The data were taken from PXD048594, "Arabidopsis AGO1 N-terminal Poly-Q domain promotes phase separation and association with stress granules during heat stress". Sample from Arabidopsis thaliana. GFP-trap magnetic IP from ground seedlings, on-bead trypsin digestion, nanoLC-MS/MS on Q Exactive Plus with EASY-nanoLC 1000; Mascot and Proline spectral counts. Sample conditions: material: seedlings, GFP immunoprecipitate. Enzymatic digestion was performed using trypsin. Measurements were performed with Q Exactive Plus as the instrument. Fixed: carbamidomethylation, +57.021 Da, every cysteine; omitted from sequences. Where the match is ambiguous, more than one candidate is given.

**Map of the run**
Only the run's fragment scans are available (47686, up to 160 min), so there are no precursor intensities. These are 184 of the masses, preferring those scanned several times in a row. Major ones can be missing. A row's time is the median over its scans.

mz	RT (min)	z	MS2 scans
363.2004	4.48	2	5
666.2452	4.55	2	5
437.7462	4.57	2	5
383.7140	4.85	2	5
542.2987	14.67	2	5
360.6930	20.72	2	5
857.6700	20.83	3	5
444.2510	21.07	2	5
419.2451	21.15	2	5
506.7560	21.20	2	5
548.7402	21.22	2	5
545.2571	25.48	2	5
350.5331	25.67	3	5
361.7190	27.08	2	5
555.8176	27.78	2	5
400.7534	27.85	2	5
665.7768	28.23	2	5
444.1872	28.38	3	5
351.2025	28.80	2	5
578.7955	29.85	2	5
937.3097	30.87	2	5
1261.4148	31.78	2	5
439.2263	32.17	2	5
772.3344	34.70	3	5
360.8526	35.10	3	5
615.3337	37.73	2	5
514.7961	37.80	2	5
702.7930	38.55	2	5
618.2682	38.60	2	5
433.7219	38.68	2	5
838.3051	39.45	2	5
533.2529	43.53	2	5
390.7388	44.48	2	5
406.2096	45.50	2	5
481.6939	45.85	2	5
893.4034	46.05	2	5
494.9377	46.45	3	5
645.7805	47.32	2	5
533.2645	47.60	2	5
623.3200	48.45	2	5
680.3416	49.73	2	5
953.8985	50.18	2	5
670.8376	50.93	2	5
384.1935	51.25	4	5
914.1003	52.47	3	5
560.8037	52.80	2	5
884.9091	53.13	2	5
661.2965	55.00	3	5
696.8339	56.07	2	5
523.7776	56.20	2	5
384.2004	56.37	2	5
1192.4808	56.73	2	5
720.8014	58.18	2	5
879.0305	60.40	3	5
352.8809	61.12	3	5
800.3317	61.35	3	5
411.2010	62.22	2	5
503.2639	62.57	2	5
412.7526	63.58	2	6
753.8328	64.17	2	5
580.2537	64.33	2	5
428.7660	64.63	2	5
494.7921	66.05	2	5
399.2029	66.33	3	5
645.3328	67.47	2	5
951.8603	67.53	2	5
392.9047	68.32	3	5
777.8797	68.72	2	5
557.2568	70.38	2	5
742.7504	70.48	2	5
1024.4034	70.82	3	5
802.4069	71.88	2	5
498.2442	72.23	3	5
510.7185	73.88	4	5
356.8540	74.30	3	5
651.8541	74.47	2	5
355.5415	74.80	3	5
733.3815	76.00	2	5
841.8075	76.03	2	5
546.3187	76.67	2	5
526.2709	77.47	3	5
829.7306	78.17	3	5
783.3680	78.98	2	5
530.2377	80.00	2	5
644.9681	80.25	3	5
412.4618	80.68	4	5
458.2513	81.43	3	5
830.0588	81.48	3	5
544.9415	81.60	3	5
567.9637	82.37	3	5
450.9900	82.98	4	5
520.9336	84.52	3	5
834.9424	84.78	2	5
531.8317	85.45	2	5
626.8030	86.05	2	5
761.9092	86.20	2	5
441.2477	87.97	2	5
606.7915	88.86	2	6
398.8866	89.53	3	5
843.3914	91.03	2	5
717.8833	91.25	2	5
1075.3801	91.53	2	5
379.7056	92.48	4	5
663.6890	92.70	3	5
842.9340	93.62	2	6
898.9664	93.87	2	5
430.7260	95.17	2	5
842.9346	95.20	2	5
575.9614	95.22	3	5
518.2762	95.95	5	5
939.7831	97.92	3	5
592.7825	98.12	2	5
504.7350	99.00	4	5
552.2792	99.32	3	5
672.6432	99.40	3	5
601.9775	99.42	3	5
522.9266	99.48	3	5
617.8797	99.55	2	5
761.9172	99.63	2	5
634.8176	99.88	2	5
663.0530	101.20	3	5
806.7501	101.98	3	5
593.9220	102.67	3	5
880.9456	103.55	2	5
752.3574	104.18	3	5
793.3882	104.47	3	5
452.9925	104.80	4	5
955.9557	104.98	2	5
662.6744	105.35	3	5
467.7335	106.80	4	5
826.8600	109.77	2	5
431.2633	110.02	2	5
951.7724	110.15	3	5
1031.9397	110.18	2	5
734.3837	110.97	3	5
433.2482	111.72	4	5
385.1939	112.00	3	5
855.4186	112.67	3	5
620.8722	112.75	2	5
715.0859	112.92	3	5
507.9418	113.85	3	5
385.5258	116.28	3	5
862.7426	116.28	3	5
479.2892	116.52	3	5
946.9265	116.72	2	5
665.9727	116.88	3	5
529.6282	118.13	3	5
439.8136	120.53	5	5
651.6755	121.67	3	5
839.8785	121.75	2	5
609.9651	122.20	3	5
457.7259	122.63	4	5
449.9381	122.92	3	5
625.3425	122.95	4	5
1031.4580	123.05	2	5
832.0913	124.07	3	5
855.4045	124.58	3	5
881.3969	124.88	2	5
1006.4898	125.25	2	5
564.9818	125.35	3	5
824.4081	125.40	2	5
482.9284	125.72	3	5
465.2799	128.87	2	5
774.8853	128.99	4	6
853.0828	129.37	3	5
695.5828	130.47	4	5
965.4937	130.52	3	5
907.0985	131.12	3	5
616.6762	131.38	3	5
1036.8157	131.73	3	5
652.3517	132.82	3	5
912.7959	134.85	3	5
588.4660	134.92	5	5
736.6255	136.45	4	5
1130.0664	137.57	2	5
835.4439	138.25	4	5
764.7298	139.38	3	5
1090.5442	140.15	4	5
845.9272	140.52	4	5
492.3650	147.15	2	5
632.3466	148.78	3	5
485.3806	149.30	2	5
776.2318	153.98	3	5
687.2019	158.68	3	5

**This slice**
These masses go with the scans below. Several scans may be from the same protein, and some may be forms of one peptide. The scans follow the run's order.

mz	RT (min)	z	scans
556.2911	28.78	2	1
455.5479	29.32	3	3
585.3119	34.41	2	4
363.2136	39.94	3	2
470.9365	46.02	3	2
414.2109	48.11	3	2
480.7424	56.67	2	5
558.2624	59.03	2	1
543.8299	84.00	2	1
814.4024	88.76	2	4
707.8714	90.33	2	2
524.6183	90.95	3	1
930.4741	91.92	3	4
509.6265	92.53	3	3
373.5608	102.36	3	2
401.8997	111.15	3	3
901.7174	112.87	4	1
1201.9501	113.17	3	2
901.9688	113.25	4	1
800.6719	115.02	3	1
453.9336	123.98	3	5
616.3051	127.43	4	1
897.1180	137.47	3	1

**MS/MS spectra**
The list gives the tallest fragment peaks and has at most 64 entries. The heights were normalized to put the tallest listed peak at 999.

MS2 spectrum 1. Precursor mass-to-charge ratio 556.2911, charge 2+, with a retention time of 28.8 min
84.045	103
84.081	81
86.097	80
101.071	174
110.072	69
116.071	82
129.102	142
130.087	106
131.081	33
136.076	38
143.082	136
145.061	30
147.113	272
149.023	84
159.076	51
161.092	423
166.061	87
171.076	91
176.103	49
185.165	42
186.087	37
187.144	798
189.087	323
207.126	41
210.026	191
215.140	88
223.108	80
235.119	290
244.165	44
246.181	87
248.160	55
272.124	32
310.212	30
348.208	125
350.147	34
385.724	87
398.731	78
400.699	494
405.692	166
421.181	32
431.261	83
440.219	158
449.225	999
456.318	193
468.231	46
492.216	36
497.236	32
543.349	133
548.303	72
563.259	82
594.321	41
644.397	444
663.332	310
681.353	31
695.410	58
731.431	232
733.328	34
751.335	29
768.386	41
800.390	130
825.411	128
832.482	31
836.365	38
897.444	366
Marked peaks:
* 147.11 = y1 +K
* 248.16 = y2 +T
* 548.30 = y6
* 663.33 = y7 +D
* 800.39 = y8 +H
* 400.70 = y8 2+
* 897.44 = y9 +P
* 449.23 = y9 2+
* 215.14 = b2 +TI
* 129.10 = y1-H2O
* 130.09 = y1-NH3
* 440.22 = y9-H2O 2+
* 187.14 = a2
* 143.08 = int. AA
* 161.09 = int. ST-CO
* 171.08 = int. ST-H2O
* 189.09 = int. ST
* 207.13 = int. PH-CO
* 235.12 = int. PH
* 350.15 = int. PHD
* 421.18 = int. PHDA
* 563.26 = int. PHDAAA
* 84.08 = Imm-K-NH3
* 86.10 = Imm-L/I
* 110.07 = Imm-H
Sequence: TIPHDAAASTK
Confidence in the match: very strong
Probable second peptide in the scan: TGQGSSYGAGVK, charge 2, m/z 556.27; its peaks: b2 159.08, y2 246.18, y5 431.26, y6 594.32, y7 681.35, y8 768.39, y9 825.41

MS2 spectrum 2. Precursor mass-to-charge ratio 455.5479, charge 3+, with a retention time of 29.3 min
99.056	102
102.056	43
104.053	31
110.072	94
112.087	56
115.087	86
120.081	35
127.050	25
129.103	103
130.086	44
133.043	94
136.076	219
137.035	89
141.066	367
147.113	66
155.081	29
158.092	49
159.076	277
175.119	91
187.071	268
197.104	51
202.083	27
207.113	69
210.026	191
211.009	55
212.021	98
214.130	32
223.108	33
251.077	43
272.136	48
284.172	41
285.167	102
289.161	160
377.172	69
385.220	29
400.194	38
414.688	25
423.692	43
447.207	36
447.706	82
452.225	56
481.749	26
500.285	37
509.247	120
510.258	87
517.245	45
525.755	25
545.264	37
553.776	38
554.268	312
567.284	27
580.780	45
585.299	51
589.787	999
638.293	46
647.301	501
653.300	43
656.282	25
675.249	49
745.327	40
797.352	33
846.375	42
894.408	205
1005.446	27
Marked peaks:
* 175.12 = y1 +R
* 289.16 = y3 +GG
* 452.23 = y4 +Y
* 509.25 = y5 +G
* 653.30 = y7 +GS
* 797.35 = y9 +GS
* 894.41 = y10 +P
* 447.71 = y10 2+
* 525.76 = y11 2+ +R
* 554.27 = y12 2+ +G
* 589.79 = y13 2+ +A
* 647.30 = y14 2+ +D
* 187.07 = b2 +AD
* 158.09 = y1-NH3
* 214.13 = y2-H2O
* 272.14 = y3-NH3
* 517.25 = y11-NH3 2+
* 545.26 = y12-H2O 2+
* 580.78 = y13-H2O 2+
* 638.29 = y14-H2O 2+
* 159.08 = a2
* 155.08 = int. PG
* 202.08 = int. GSG
* 285.17 = int. AGR
* 400.19 = int. DAGR
* 112.09 = Imm-R-NH3
* 136.08 = Imm-Y
Sequence: ADAGRPGSGSGYGGR
Confidence in the match: very strong

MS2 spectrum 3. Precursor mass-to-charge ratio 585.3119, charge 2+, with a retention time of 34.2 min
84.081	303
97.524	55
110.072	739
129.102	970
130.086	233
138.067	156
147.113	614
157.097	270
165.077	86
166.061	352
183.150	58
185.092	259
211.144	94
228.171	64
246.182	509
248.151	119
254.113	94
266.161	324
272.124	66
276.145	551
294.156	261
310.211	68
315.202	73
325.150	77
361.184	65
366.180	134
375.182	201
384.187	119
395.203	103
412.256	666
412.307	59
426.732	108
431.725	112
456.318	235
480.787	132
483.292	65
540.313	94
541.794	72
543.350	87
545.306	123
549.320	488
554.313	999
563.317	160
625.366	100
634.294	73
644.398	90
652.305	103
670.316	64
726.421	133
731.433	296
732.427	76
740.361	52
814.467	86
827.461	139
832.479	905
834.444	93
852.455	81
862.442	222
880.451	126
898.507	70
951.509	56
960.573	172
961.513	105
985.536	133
Marked peaks:
* 147.11 = y1 +K
* 315.20 = y3 +PA
* 412.26 = y4 +P
* 483.29 = y5 +A
* 625.37 = y7 +AA
* 726.42 = y8 +T
* 827.46 = y9 +T
* 898.51 = y10 +A
* 985.54 = y11 +S
* 541.79 = y12 2+ +P
* 185.09 = b2 +SP
* 272.12 = b3 +S
* 129.10 = y1-H2O
* 130.09 = y1-NH3
* 254.11 = b3-H2O
* 325.15 = b4-H2O
* 740.36 = b9-H2O
* 157.10 = a2
* 84.08 = Imm-K-NH3
Sequence: SPSATTAAAPPAK
Confidence in the match: very strong

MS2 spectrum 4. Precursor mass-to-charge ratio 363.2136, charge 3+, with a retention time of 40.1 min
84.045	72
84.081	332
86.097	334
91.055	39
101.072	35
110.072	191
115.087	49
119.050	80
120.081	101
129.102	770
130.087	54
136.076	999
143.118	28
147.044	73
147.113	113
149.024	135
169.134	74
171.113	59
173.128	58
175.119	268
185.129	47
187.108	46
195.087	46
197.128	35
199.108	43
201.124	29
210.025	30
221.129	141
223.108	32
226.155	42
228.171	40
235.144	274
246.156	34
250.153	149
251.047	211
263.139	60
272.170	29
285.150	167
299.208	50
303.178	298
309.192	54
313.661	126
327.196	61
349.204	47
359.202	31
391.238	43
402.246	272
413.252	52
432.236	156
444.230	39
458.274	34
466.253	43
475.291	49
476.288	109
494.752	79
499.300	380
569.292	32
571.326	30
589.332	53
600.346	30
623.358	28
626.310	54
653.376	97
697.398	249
Marked peaks:
* 175.12 = y1 +R
* 303.18 = y2 +Q
* 402.25 = y3 +V
* 499.30 = y4 +P
* 250.15 = y4 2+
* 600.35 = y5 +T
* 697.40 = y6 +P
* 349.20 = y6 2+
* 413.25 = y7 2+ +K
* 263.14 = b2 +YV
* 391.24 = b3 +K
* 589.33 = b5 +PT
* 571.33 = b5-H2O
* 235.14 = a2
* 169.13 = int. PV-CO
* 171.11 = int. PT-CO
* 197.13 = int. PV
* 199.11 = int. PT
* 226.16 = int. KP
* 228.17 = int. VK
* 84.05 = Imm-Q-NH3
* 84.08 = Imm-K-NH3
* 101.07 = Imm-Q
* 136.08 = Imm-Y
Sequence: YVKPTPVQR
Confidence in the match: very strong

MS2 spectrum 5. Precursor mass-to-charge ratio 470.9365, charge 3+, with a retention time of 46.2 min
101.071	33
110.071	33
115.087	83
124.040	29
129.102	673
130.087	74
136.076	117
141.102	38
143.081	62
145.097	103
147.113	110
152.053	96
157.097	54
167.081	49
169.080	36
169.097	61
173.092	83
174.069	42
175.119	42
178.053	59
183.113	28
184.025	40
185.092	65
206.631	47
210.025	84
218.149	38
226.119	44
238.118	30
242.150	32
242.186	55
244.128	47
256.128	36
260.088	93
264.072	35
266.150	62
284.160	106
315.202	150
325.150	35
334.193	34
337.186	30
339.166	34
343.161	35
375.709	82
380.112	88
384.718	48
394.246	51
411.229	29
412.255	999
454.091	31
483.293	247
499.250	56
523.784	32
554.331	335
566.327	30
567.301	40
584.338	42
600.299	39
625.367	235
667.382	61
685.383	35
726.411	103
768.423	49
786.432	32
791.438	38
Relative to scan 3, the neutral mass is about 241.18 Da heavier. Shared peaks include that scan's y1, y3, y4, y5, y7 and y8.
Marked peaks:
* 147.11 = y1 +K
* 218.15 = y2 +A
* 315.20 = y3 +P
* 412.26 = y4 +P
* 206.63 = y4 2+
* 483.29 = y5 +A
* 242.15 = y5 2+
* 554.33 = y6 +A
* 625.37 = y7 +A
* 726.41 = y8 +T
* 242.19 = b2 +IK
* 584.34 = b6
* 685.38 = b7 +T
* 786.43 = b8 +T
* 129.10 = y1-H2O
* 130.09 = y1-NH3
* 394.25 = y4-H2O
* 566.33 = b6-H2O
* 284.16 = b6-NH3 2+
* 667.38 = b7-H2O
* 334.19 = b7-H2O 2+
* 768.42 = b8-H2O
* 384.72 = b8-H2O 2+
* 115.09 = int. AA-CO
* 141.10 = int. AP-CO
* 143.08 = int. AA
* 145.10 = int. AT-CO
* 157.10 = int. SP-CO
* 167.08 = int. SP-H2O
* 169.10 = int. AP
* 173.09 = int. AT
* 185.09 = int. SP
* 226.12 = int. TAA-H2O
* 238.12 = int. PSA-H2O
* 244.13 = int. TAA
* 256.13 = int. PSA
* 266.15 = int. APP
* 337.19 = int. AAPP
* 343.16 = int. SPSA
Sequence: IKSPSATTAAAPPAK
Confidence in the match: very strong

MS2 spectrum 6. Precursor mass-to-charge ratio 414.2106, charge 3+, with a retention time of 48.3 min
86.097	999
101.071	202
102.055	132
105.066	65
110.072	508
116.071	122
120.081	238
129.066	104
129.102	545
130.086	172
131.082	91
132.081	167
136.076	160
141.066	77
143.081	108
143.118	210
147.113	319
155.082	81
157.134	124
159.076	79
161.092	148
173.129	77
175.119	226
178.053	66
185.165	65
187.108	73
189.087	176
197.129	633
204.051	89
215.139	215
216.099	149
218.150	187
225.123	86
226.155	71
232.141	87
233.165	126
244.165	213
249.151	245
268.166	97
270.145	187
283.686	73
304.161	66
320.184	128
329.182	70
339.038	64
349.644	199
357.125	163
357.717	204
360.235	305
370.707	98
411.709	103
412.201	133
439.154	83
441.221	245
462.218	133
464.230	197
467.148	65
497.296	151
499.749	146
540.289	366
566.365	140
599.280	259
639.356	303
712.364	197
Marked peaks:
* 147.11 = y1 +K
* 218.15 = y2 +A
* 462.22 = y4 +DE
* 599.28 = y5 +H
* 712.36 = y6 +I
* 464.23 = y8 2+ +SQ
* 499.75 = y9 2+ +A
* 129.10 = y1-H2O
* 130.09 = y1-NH3
* 329.18 = y3-H2O
* 411.71 = y7-H2O 2+
* 412.20 = y7-NH3 2+
* 225.12 = b2-H2O
* 102.06 = a1
* 215.14 = a2
* 86.10 = Imm-L/I
* 101.07 = Imm-Q
* 110.07 = Imm-H
Sequence: ELASQIHDEAK
Confidence in the match: very strong

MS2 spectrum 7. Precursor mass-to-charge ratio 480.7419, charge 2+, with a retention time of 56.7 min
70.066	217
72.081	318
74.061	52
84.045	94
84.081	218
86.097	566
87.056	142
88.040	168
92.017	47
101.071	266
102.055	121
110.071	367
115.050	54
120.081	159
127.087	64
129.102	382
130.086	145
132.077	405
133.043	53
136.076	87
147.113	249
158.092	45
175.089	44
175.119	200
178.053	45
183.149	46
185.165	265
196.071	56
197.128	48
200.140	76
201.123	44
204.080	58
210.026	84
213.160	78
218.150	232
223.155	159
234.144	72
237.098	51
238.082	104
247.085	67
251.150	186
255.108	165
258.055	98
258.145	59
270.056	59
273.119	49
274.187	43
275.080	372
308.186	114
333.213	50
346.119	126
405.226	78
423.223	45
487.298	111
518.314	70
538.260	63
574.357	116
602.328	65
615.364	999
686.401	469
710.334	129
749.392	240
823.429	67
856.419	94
Marked peaks:
* 175.12 = y1 +R
* 274.19 = y2 +V
* 405.23 = y3 +M
* 518.31 = y4 +I
* 615.36 = y5 +P
* 308.19 = y5 2+
* 686.40 = y6 +A
* 275.08 = b2 +NC
* 346.12 = b3 +A
* 158.09 = y1-NH3
* 258.06 = b2-NH3
* 87.06 = a1
* 247.09 = a2
* 70.07 = Imm-P
* 72.08 = Imm-V
* 86.10 = Imm-L/I
* 133.04 = Imm-C(cam)
Sequence: NCAPIMVR
Confidence in the match: very strong

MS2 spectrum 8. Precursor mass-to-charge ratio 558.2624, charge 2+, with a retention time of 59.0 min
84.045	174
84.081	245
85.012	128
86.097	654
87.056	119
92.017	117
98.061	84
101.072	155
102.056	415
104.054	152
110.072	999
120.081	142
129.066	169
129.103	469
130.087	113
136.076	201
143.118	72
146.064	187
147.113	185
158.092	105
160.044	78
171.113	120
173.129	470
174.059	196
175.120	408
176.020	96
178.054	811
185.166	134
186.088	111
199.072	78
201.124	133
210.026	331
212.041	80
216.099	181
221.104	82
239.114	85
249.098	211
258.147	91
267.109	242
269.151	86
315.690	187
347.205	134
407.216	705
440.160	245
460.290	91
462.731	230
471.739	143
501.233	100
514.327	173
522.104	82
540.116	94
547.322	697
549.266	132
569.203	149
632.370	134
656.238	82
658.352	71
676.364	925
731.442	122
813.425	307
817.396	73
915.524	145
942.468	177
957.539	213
Marked peaks:
* 175.12 = y1 +R
* 347.21 = y3 +TA
* 460.29 = y4 +I
* 547.32 = y5 +S
* 676.36 = y6 +E
* 813.43 = y7 +H
* 407.22 = y7 2+
* 942.47 = y8 +E
* 471.74 = y8 2+
* 174.06 = b1 +(+42.01)-M
* 440.16 = b3 +EH
* 569.20 = b4 +E
* 656.24 = b5 +S
* 158.09 = y1-NH3
* 658.35 = y6-H2O
* 462.73 = y8-H2O 2+
* 146.06 = a1
* 173.13 = int. SI-CO
* 201.12 = int. SI
* 239.11 = int. EH-CO
* 249.10 = int. EH-H2O
* 267.11 = int. EH
* 84.05 = Imm-E-H2O
* 86.10 = Imm-L/I
* 102.06 = Imm-E
* 104.05 = Imm-M
* 110.07 = Imm-H
Sequence: (+42.01)-MEHESITAR
Confidence in the match: very strong

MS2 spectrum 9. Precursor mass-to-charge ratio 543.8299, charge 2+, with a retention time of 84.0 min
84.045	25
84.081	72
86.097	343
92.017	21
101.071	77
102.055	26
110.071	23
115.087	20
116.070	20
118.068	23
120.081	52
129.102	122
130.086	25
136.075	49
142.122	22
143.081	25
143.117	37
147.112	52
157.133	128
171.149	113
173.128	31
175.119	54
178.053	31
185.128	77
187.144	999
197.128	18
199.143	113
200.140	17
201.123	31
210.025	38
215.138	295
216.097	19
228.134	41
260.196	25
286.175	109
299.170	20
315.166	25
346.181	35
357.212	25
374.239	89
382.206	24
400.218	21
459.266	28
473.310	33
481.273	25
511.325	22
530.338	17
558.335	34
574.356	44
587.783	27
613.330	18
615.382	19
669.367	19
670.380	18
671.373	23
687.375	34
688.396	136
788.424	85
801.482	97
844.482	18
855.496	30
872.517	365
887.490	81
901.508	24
Marked peaks:
* 147.11 = y1 +K
* 260.20 = y2 +L
* 374.24 = y3 +N
* 473.31 = y4 +V
* 574.36 = y5 +T
* 688.40 = y6 +N
* 801.48 = y7 +L
* 872.52 = y8 +A
* 215.14 = b2 +TI
* 286.18 = b3 +A
* 129.10 = y1-H2O
* 130.09 = y1-NH3
* 357.21 = y3-NH3
* 670.38 = y6-H2O
* 671.37 = y6-NH3
* 855.50 = y8-NH3
* 197.13 = b2-H2O
* 187.14 = a2
* 157.13 = int. IA-CO
* 173.13 = int. TV-CO
* 185.13 = int. IA
* 200.14 = int. LN-CO
* 201.12 = int. TV
* 216.10 = int. NT
* 228.13 = int. LN
* 299.17 = int. ALN
* 315.17 = int. NTV
* 400.22 = int. ALNT
* 84.08 = Imm-K-NH3
* 86.10 = Imm-L/I
Sequence: TIALNTVNLK
Confidence in the match: very strong
Probable second peptide in the scan: VVVTEVLGGGR, charge 2, m/z 543.32; its peaks: y1 175.12, b2 199.14, y4 346.18, y5 459.27, y6 558.34, y7 687.38, y8 788.42, y9 887.49

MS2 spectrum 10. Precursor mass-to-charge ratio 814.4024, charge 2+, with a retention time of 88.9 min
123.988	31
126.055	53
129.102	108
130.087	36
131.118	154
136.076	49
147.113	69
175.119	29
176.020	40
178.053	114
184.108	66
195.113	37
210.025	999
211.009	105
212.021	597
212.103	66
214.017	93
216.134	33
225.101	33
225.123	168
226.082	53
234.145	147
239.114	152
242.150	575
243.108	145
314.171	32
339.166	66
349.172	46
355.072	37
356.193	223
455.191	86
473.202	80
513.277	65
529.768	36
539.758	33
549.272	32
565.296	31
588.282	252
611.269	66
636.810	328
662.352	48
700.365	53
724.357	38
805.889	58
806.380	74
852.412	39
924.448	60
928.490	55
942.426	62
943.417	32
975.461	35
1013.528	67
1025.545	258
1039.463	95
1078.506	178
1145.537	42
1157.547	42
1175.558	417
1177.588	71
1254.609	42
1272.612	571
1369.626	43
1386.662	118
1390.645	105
Marked peaks:
* 147.11 = y1 +K
* 234.15 = y2 +S
* 349.17 = y3 +D
* 611.27 = y5 +FD
* 724.36 = y6 +I
* 852.41 = y7 +Q
* 1078.51 = y9 +PE
* 539.76 = y9 2+
* 1175.56 = y10 +P
* 588.28 = y10 2+
* 1272.61 = y11 +P
* 636.81 = y11 2+
* 1386.66 = y12 +N
* 242.15 = b2 +IQ
* 356.19 = b3 +N
* 129.10 = y1-H2O
* 130.09 = y1-NH3
* 216.13 = y2-H2O
* 1157.55 = y10-H2O
* 1254.61 = y11-H2O
* 1369.63 = y12-NH3
* 225.12 = b2-NH3
* 339.17 = b3-NH3
* 805.89 = prec-NH3 2+
* 184.11 = int. NP-CO
* 195.11 = int. PP
* 212.10 = int. NP
* 243.11 = int. QN
* 565.30 = int. PPEQI
* 662.35 = int. PPPEQI
Sequence: IQNPPPEQIFDDSK
Confidence in the match: very strong

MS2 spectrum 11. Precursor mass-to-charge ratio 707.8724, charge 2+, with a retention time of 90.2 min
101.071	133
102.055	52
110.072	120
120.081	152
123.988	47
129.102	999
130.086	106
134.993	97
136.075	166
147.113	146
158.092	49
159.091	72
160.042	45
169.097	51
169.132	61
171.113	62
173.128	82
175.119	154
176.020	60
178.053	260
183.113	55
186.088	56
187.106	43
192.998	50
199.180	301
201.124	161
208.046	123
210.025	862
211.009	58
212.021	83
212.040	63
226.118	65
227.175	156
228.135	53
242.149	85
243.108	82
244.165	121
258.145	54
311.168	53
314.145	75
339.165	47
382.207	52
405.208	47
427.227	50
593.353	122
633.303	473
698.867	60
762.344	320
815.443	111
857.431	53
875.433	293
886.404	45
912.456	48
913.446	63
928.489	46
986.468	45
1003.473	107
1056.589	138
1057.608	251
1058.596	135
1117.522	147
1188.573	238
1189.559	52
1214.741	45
Marked peaks:
* 175.12 = y1 +R
* 405.21 = y3 +TE
* 633.30 = y5 +PM
* 762.34 = y6 +E
* 875.43 = y7 +L
* 1003.47 = y8 +Q
* 1117.52 = y9 +N
* 1188.57 = y10 +A
* 227.18 = b2 +LL
* 158.09 = y1-NH3
* 857.43 = y7-H2O
* 986.47 = y8-NH3
* 199.18 = a2
* 698.87 = prec-H2O 2+
* 314.15 = int. ANQ
* 427.23 = int. LANQ
* 101.07 = Imm-Q
* 102.06 = Imm-E
Sequence: LLANQLEPMTER
Confidence in the match: very strong

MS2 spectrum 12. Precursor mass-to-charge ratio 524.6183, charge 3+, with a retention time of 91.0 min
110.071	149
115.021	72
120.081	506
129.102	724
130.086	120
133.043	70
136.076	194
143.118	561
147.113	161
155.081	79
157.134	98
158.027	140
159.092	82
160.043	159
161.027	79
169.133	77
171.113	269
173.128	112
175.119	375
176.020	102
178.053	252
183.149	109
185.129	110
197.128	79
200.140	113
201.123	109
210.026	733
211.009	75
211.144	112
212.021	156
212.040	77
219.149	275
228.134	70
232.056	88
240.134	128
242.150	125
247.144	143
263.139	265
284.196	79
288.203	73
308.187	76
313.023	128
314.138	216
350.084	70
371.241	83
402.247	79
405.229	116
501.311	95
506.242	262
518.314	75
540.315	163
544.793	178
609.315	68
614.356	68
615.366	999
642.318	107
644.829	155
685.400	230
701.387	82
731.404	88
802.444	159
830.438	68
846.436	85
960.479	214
Against scan 7, the neutral mass is about 611.36 Da heavier. Recurring here: scan 7's y1, y3, y4, y5 and y5 2+.
Marked peaks:
* 175.12 = y1 +R
* 405.23 = y3 +MV
* 518.31 = y4 +I
* 615.37 = y5 +P
* 308.19 = y5 2+
* 846.44 = y7 +CA
* 960.48 = y8 +N
* 544.79 = y9 2+ +K
* 609.32 = y10 2+ +E
* 644.83 = y11 2+ +A
* 171.11 = b2 +GL
* 284.20 = b3 +I
* 143.12 = a2
* 133.04 = Imm-C(cam)
Sequence: GLIAEKNCAPIMVR
Confidence in the match: very strong

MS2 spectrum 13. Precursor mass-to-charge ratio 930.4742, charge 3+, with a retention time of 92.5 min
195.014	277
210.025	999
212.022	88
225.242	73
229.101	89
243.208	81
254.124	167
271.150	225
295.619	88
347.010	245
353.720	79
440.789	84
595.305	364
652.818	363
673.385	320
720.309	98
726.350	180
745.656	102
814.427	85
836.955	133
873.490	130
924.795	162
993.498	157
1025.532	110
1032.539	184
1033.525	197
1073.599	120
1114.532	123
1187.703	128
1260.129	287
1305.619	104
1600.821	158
Marked peaks:
* 595.31 = y12 2+
* 652.82 = y13 2+ +D
* 1032.54 = y21 2+
* 1260.13 = y26 2+
* 271.15 = b2 +NR
* 726.35 = b7
* 993.50 = b10 +PVA
* 254.12 = b2-NH3
* 924.80 = prec-NH3 3+
Sequence: NRPAASEPVAPLPANDRVGYGGPPSGSR
Confidence in the match: weak

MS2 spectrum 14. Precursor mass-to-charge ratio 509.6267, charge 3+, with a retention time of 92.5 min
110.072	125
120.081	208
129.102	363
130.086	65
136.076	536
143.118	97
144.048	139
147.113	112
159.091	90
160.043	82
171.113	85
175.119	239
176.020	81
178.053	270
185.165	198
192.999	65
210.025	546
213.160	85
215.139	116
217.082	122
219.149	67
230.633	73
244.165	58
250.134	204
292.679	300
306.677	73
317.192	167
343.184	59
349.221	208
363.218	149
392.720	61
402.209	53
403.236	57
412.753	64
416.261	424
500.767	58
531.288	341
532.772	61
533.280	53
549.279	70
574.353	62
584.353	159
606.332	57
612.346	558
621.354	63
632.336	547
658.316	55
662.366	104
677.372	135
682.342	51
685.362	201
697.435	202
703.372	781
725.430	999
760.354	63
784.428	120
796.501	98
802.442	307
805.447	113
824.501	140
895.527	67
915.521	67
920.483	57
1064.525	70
Marked peaks:
* 175.12 = y1 +R
* 317.19 = y3 +AA
* 416.26 = y4 +V
* 531.29 = y5 +D
* 632.34 = y6 +T
* 703.37 = y7 +A
* 802.44 = y8 +V
* 915.52 = y9 +L
* 402.21 = b4
* 250.13 = b5 2+ +P
* 612.35 = b6 +I
* 306.68 = b6 2+
* 725.43 = b7 +L
* 363.22 = b7 2+
* 824.50 = b8 +V
* 412.75 = b8 2+
* 895.53 = b9 +A
* 685.36 = y7-H2O
* 343.18 = y7-H2O 2+
* 784.43 = y8-H2O
* 392.72 = y8-H2O 2+
* 584.35 = a6
* 697.44 = a7
* 796.50 = a8
* 143.12 = int. VA-CO
* 171.11 = int. VA
* 185.17 = int. LV-CO
* 213.16 = int. LV
* 217.08 = int. TD
Sequence: SGRTPILVATDVAAR
Confidence in the match: very strong

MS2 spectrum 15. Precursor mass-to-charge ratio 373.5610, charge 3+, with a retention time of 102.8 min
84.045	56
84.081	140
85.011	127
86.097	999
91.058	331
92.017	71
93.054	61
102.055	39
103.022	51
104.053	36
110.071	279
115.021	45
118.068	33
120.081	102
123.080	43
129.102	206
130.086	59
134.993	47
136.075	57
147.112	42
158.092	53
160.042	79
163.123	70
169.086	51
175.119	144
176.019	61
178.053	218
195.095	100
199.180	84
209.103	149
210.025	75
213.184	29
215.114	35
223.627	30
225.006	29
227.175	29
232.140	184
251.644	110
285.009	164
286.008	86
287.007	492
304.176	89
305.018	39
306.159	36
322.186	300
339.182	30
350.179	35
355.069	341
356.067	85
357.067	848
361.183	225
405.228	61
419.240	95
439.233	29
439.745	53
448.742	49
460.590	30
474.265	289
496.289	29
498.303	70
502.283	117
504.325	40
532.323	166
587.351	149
Marked peaks:
* 175.12 = y1 +R
* 232.14 = y2 +G
* 361.18 = y3 +E
* 474.27 = y4 +L
* 587.35 = y5 +L
* 209.10 = b2 +HA
* 322.19 = b3 +I
* 419.24 = b4 +P
* 532.32 = b5 +I
* 158.09 = y1-NH3
* 215.11 = y2-NH3
* 304.18 = b3-H2O
* 504.33 = a5
* 84.05 = Imm-E-H2O
* 86.10 = Imm-L/I
* 102.06 = Imm-E
* 110.07 = Imm-H
Sequence: HAIPILLEGR
Confidence in the match: very strong

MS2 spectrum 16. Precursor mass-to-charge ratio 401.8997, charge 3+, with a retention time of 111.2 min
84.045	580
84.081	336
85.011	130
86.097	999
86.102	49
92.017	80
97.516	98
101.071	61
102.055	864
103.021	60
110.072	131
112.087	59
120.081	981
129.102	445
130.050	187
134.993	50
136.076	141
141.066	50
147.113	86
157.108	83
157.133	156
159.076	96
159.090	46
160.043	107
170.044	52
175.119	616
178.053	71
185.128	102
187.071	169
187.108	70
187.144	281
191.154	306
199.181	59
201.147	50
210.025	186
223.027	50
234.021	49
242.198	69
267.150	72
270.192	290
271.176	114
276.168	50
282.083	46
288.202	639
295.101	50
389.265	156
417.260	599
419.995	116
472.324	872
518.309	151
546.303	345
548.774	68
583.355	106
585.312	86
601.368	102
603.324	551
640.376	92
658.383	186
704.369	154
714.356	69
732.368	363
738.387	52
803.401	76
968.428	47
Marked peaks:
* 175.12 = y1 +R
* 288.20 = y2 +L
* 201.15 = y3 2+ +L
* 472.32 = y4 +A
* 601.37 = y5 +E
* 658.38 = y6 +G
* 270.19 = b2 +RI
* 417.26 = b3 +F
* 546.30 = b4 +E
* 603.32 = b5 +G
* 732.37 = b6 +E
* 803.40 = b7 +A
* 157.11 = y1-H2O
* 271.18 = y2-NH3
* 583.36 = y5-H2O
* 640.38 = y6-H2O
* 585.31 = b5-H2O
* 714.36 = b6-H2O
* 242.20 = a2
* 389.27 = a3
* 518.31 = a4
* 704.37 = a6
* 157.13 = int. AL-CO
* 159.08 = int. EG-CO
* 185.13 = int. AL
* 187.07 = int. EG
* 84.05 = Imm-E-H2O
* 86.10 = Imm-L/I
* 102.06 = Imm-E
* 112.09 = Imm-R-NH3
* 120.08 = Imm-F
Sequence: RIFEGEALLR
Confidence in the match: very strong

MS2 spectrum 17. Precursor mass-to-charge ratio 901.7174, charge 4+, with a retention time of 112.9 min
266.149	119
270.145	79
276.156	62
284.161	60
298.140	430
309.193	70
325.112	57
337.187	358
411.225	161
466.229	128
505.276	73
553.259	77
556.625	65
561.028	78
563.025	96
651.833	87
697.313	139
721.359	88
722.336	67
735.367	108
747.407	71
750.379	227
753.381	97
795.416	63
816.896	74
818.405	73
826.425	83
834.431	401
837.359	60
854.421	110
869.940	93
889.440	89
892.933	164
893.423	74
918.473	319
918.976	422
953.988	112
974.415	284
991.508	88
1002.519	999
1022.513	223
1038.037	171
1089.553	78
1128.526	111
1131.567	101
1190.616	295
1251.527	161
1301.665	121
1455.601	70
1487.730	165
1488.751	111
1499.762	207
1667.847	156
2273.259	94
Marked peaks:
* 276.16 = y2 +EK
* 1301.67 = y12
* 1499.76 = y14 +PT
* 750.38 = y14 2+
* 1667.85 = y16 +PA
* 834.43 = y16 2+
* 556.63 = y16 3+
* 869.94 = y17 2+ +A
* 918.47 = y18 2+ +P
* 953.99 = y19 2+ +A
* 1002.52 = y20 2+ +P
* 826.43 = y34 4+
* 753.38 = b8
* 854.42 = b9 +T
* 1022.51 = b11 +PA
* 1190.62 = b13 +PA
* 1487.73 = b16 +PAE
* 284.16 = b3-H2O
* 735.37 = b8-H2O
* 266.15 = int. PAP
* 270.15 = int. TPA
* 298.14 = int. PAE
* 337.19 = int. PAPA
* 411.23 = int. PAEI
* 466.23 = int. PAPAE
* 505.28 = int. PAPAPA
* 553.26 = int. PAPADT
* 918.98 = y18 2+ isotope
Sequence: VTTPAPADTPAPAPAEIPAPAPAPTPADVTKDVAEEK
Confidence in the match: strong

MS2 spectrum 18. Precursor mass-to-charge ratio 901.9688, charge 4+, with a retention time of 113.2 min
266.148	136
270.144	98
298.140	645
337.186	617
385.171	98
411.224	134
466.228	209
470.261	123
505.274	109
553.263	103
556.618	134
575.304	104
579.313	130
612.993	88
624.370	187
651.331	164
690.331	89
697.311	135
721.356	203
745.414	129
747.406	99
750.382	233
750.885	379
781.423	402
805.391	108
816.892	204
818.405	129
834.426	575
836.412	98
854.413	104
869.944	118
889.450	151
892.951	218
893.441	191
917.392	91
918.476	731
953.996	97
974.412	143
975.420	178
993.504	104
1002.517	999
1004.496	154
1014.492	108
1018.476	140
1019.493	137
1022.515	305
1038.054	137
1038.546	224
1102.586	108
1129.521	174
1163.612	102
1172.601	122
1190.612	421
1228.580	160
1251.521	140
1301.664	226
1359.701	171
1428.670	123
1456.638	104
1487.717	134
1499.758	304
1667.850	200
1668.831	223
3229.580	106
Marked peaks:
* 575.30 = y5
* 690.33 = y6 +D
* 1301.66 = y12
* 651.33 = y12 2+
* 1499.76 = y14 +PT
* 750.38 = y14 2+
* 1667.85 = y16 +PA
* 834.43 = y16 2+
* 556.62 = y16 3+
* 869.94 = y17 2+ +A
* 918.48 = y18 2+ +P
* 954.00 = y19 2+ +A
* 1002.52 = y20 2+ +P
* 470.26 = b5
* 854.41 = b9
* 1022.52 = b11 +PA
* 1190.61 = b13 +PA
* 1487.72 = b16 +PAE
* 993.50 = y20-H2O 2+
* 836.41 = b9-H2O
* 1004.50 = b11-H2O
* 1172.60 = b13-H2O
* 266.15 = int. PAP
* 270.14 = int. TPA
* 298.14 = int. PAE
* 337.19 = int. PAPA
* 385.17 = int. PADT
* 411.22 = int. PAEI
* 466.23 = int. PAPAE
* 505.27 = int. PAPAPA
* 553.26 = int. PAPADT
* 579.31 = int. PAPAEI
* 750.89 = y14 2+ isotope
Sequence: VTTPAPADTPAPAPAEIPAPAPAPTPADVTKDVAEEK as its M+1 isotope
Confidence in the match: strong

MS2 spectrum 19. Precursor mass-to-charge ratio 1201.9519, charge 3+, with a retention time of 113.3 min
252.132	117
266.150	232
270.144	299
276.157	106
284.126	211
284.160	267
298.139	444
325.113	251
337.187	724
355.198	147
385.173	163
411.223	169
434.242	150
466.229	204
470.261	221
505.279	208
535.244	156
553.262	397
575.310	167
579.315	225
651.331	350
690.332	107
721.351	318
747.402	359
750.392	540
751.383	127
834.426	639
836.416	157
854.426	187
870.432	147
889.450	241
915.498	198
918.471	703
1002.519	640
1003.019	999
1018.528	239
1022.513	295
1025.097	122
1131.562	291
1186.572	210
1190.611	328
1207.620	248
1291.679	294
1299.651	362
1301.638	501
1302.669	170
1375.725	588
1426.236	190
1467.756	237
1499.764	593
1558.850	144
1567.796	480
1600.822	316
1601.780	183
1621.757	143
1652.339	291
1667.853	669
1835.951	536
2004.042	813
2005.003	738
The same neutral mass as scan 17, in a different charge state and at about the same time. Recurring here: scan 17's y2, y12, y14, y14 2+, y16, y16 2+, y18 2+ and y20 2+.
Marked peaks:
* 276.16 = y2 +EK
* 575.31 = y5 +VAE
* 690.33 = y6 +D
* 1018.53 = y9 +VTK
* 1301.64 = y12 +PAD
* 651.33 = y12 2+
* 1499.76 = y14 +PT
* 750.39 = y14 2+
* 1667.85 = y16 +PA
* 834.43 = y16 2+
* 1835.95 = y18 +PA
* 918.47 = y18 2+
* 2004.04 = y20 +PA
* 1002.52 = y20 2+
* 1207.62 = y24 2+
* 1291.68 = y26 2+ +PA
* 1375.73 = y28 2+ +PA
* 1426.24 = y29 2+ +T
* 1567.80 = y32 2+ +PAD
* 470.26 = b5
* 854.43 = b9
* 1022.51 = b11 +PA
* 1190.61 = b13 +PA
* 1600.82 = b17
* 1186.57 = y11-H2O
* 284.16 = b3-H2O
* 836.42 = b9-H2O
* 266.15 = int. PAP
* 270.14 = int. TPA
* 284.13 = int. PAD
* 298.14 = int. PAE
* 337.19 = int. PAPA
* 385.17 = int. PADT
* 411.22 = int. PAEI
* 434.24 = int. PAPAP
* 466.23 = int. PAPAE
* 505.28 = int. PAPAPA
* 553.26 = int. PAPADT
* 579.32 = int. PAPAEI
* 1003.02 = y20 2+ isotope
Sequence: VTTPAPADTPAPAPAEIPAPAPAPTPADVTKDVAEEK
Confidence in the match: strong

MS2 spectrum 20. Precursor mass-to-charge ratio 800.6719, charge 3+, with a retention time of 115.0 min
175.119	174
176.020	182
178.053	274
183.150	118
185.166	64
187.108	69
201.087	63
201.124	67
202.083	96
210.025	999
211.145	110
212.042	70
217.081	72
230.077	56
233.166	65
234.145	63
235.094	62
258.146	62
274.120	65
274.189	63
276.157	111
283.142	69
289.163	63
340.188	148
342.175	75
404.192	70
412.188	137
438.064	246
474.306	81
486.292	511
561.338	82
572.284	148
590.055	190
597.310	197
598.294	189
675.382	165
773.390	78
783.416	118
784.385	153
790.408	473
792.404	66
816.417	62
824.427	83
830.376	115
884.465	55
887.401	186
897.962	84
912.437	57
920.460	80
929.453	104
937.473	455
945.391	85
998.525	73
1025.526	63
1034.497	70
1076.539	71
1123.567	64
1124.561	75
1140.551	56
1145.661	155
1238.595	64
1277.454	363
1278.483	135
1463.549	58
Marked peaks:
* 175.12 = y1 +R
* 274.19 = y2 +V
* 474.31 = y4 +SL
* 561.34 = y5 +S
* 675.38 = y6 +N
* 790.41 = y7 +D
* 937.47 = y8 +F
* 1123.57 = y9 +W
* 1238.60 = y10 +D
* 945.39 = b9
* 1277.45 = b12 +GCD
* 1463.55 = b13 +W
* 773.39 = y7-NH3
* 920.46 = y8-NH3
* 211.15 = b2-NH3
* 340.19 = b3-NH3
* 230.08 = int. DGG
* 1124.56 = y9 isotope
Sequence: KVEEDGGDDGCDWFDNSSLVR
Confidence in the match: very strong

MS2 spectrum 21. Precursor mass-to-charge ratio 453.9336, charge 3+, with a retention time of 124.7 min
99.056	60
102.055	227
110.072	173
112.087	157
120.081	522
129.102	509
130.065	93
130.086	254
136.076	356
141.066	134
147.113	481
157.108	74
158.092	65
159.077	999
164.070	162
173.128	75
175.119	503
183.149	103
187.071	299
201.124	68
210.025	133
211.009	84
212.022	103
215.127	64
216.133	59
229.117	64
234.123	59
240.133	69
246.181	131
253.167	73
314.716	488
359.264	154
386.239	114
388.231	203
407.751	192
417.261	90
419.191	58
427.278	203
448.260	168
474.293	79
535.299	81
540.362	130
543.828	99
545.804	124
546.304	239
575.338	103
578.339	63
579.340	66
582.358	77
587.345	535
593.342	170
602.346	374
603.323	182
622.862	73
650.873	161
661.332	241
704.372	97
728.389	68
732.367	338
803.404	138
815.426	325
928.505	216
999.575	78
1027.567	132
Compared with scan 16, this peptide measures about 156.10 Da heavier. Shared peaks include that scan's b3, b4, b5, b6, b7 and y1.
Marked peaks:
* 175.12 = y1 +R
* 314.72 = y5 2+
* 407.75 = y7 2+ +GE
* 545.80 = y9 2+ +FE
* 602.35 = y10 2+ +I
* 417.26 = b3 +RIF
* 546.30 = b4 +E
* 603.32 = b5 +G
* 732.37 = b6 +E
* 803.40 = b7 +A
* 593.34 = b10 2+ +LLR
* 157.11 = y1-H2O
* 158.09 = y1-NH3
* 427.28 = y3-NH3
* 540.36 = y4-NH3
* 253.17 = b2-NH3
* 704.37 = a6
* 448.26 = prec-NH3 3+
* 102.06 = Imm-E
* 112.09 = Imm-R-NH3
* 120.08 = Imm-F
Sequence: RIFEGEALLRR
Confidence in the match: very strong

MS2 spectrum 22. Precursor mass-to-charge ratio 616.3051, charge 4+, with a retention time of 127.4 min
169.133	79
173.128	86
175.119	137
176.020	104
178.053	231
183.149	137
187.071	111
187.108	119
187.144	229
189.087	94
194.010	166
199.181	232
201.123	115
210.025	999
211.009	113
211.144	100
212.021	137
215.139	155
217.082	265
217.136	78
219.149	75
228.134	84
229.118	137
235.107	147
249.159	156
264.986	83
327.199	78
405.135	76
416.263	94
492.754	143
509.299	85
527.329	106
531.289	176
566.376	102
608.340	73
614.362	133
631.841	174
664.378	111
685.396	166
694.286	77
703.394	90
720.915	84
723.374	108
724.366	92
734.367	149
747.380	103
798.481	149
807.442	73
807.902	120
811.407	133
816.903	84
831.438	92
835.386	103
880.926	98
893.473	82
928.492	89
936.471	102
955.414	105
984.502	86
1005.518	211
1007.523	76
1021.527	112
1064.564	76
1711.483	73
Marked peaks:
* 175.12 = y1 +R
* 416.26 = y4 +AAV
* 531.29 = y5 +D
* 807.44 = y7 +YI
* 936.47 = y8 +E
* 1064.56 = y9 +K
* 631.84 = y11 2+ +PT
* 811.41 = y15 2+
Sequence: FKDGYMVSSGQPTKEYIDAAVR
Confidence in the match: strong

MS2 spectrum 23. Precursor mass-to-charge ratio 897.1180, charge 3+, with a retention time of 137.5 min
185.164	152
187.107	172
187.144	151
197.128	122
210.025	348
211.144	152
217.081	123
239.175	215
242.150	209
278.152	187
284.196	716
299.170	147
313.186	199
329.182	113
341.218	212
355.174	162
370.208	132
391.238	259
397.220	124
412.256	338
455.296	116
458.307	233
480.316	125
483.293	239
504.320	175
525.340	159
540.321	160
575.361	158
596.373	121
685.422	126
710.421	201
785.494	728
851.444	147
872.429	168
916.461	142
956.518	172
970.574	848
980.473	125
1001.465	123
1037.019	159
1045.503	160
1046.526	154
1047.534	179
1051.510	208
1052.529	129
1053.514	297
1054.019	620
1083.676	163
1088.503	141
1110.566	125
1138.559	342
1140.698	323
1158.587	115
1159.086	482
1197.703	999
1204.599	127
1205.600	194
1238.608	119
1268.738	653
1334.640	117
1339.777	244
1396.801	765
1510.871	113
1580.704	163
Marked peaks:
* 458.31 = y4
* 851.44 = y7 +FMD
* 980.47 = y8 +E
* 1051.51 = y9 +A
* 1138.56 = y10 +S
* 1054.02 = y19 2+
* 1110.57 = y20 2+ +L
* 1159.09 = y21 2+ +P
* 187.11 = b2 +VS
* 1334.64 = y12-NH3
* 1045.50 = y19-NH3 2+
* 355.17 = b3-H2O
Sequence: VSWPLPSNVN(+0.98)KDNVSAEFMDGILR
Confidence in the match: very weak
Not ruled out: VSWPLPSN(+0.98)VNKDNVSAEFMDGILR - very weak; VSWPLPSNVNKDN(+0.98)VSAEFMDGILR - very weak; VSWPLPSNVNKDNVSAEFMDGILR as its M+1 isotope - very weak

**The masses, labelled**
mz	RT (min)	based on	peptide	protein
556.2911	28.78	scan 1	TIPHDAAASTK	26-kD peroxisomal membrane protein (A7VJH1)
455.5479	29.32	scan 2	ADAGRPGSGSGYGGR	RH37
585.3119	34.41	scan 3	SPSATTAAAPPAK	At1g61730
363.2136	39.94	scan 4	YVKPTPVQR	RH37 (or a close relative)
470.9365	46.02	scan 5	IKSPSATTAAAPPAK	At1g61730
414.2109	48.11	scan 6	ELASQIHDEAK	RH37
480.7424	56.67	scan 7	NCAPIMVR	APX1
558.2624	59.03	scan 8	(+42.01)-MEHESITAR	26-kD peroxisomal membrane protein (A7VJH1)
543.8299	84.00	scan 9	TIALNTVNLK	At1g61730
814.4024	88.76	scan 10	IQNPPPEQIFDDSK	At3g61260
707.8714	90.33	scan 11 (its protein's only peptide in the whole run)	LLANQLEPMTER	TGA2 (or a close relative) (rests on one peptide)
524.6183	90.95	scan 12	GLIAEKNCAPIMVR	APX1
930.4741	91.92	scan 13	NRPAASEPVAPLPANDRVGYGGPPSGSR (uncertain)	RH37, if the peptide is right
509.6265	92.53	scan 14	SGRTPILVATDVAAR	RH37
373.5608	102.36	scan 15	HAIPILLEGR	RH37
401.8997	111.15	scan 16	RIFEGEALLR	RPS9B (or a close relative)
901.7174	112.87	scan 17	VTTPAPADTPAPAPAEIPAPAPAPTPADVTKDVAEEK	At3g61260
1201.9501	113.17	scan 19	VTTPAPADTPAPAPAEIPAPAPAPTPADVTKDVAEEK	At3g61260
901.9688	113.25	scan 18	VTTPAPADTPAPAPAEIPAPAPAPTPADVTKDVAEEK as its M+1 isotope	At3g61260
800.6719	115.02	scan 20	KVEEDGGDDGCDWFDNSSLVR	At1g61730
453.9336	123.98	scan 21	RIFEGEALLRR	RPS9B (or a close relative)
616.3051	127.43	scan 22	FKDGYMVSSGQPTKEYIDAAVR	RPS3A (or a close relative)
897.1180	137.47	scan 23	VSWPLPSNVN(+0.98)KDNVSAEFMDGILR (only a guess)	26-kD peroxisomal membrane protein (A7VJH1), if the peptide is right

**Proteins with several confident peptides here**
- Scans 1 and 8: 2 peptides of 26-kD peroxisomal membrane protein (A7VJH1). These scans cover residues 1-9 and 118-128 of its 286 residues. Scan 23 may belong here too.
- Scans 2, 4, 6, 14 and 15: 5 peptides of DEAD-box ATP-dependent RNA helicase 37 (RH37, Q84W89). These scans cover residues 82-96, 179-197, 248-258 and 466-480 of its 633 residues. 1 of the peptides could also come from a close relative. Scan 13 may belong here too.
- Scans 3, 5, 9 and 20: 4 peptides of Probable transcription factor At1g61730 (At1g61730, Q9SYA9). These scans cover residues 47-61, 96-105 and 289-309 of its 376 residues.
- Scans 7 and 12: 2 peptides of L-ascorbate peroxidase 1, cytosolic (APX1, Q05431). These scans cover residues 25-38 of its 250 residues.
- Scans 10, 17, 18 and 19: 2 peptides of Uncharacterized protein At3g61260 (At3g61260, Q9M2D8). These scans cover residues 17-67 of its 212 residues.
- Scans 16 and 21: 2 peptides of Small ribosomal subunit protein uS4z (RPS9B, Q9LXG1). These scans cover residues 71-81 of its 198 residues. Each could also come from a close relative.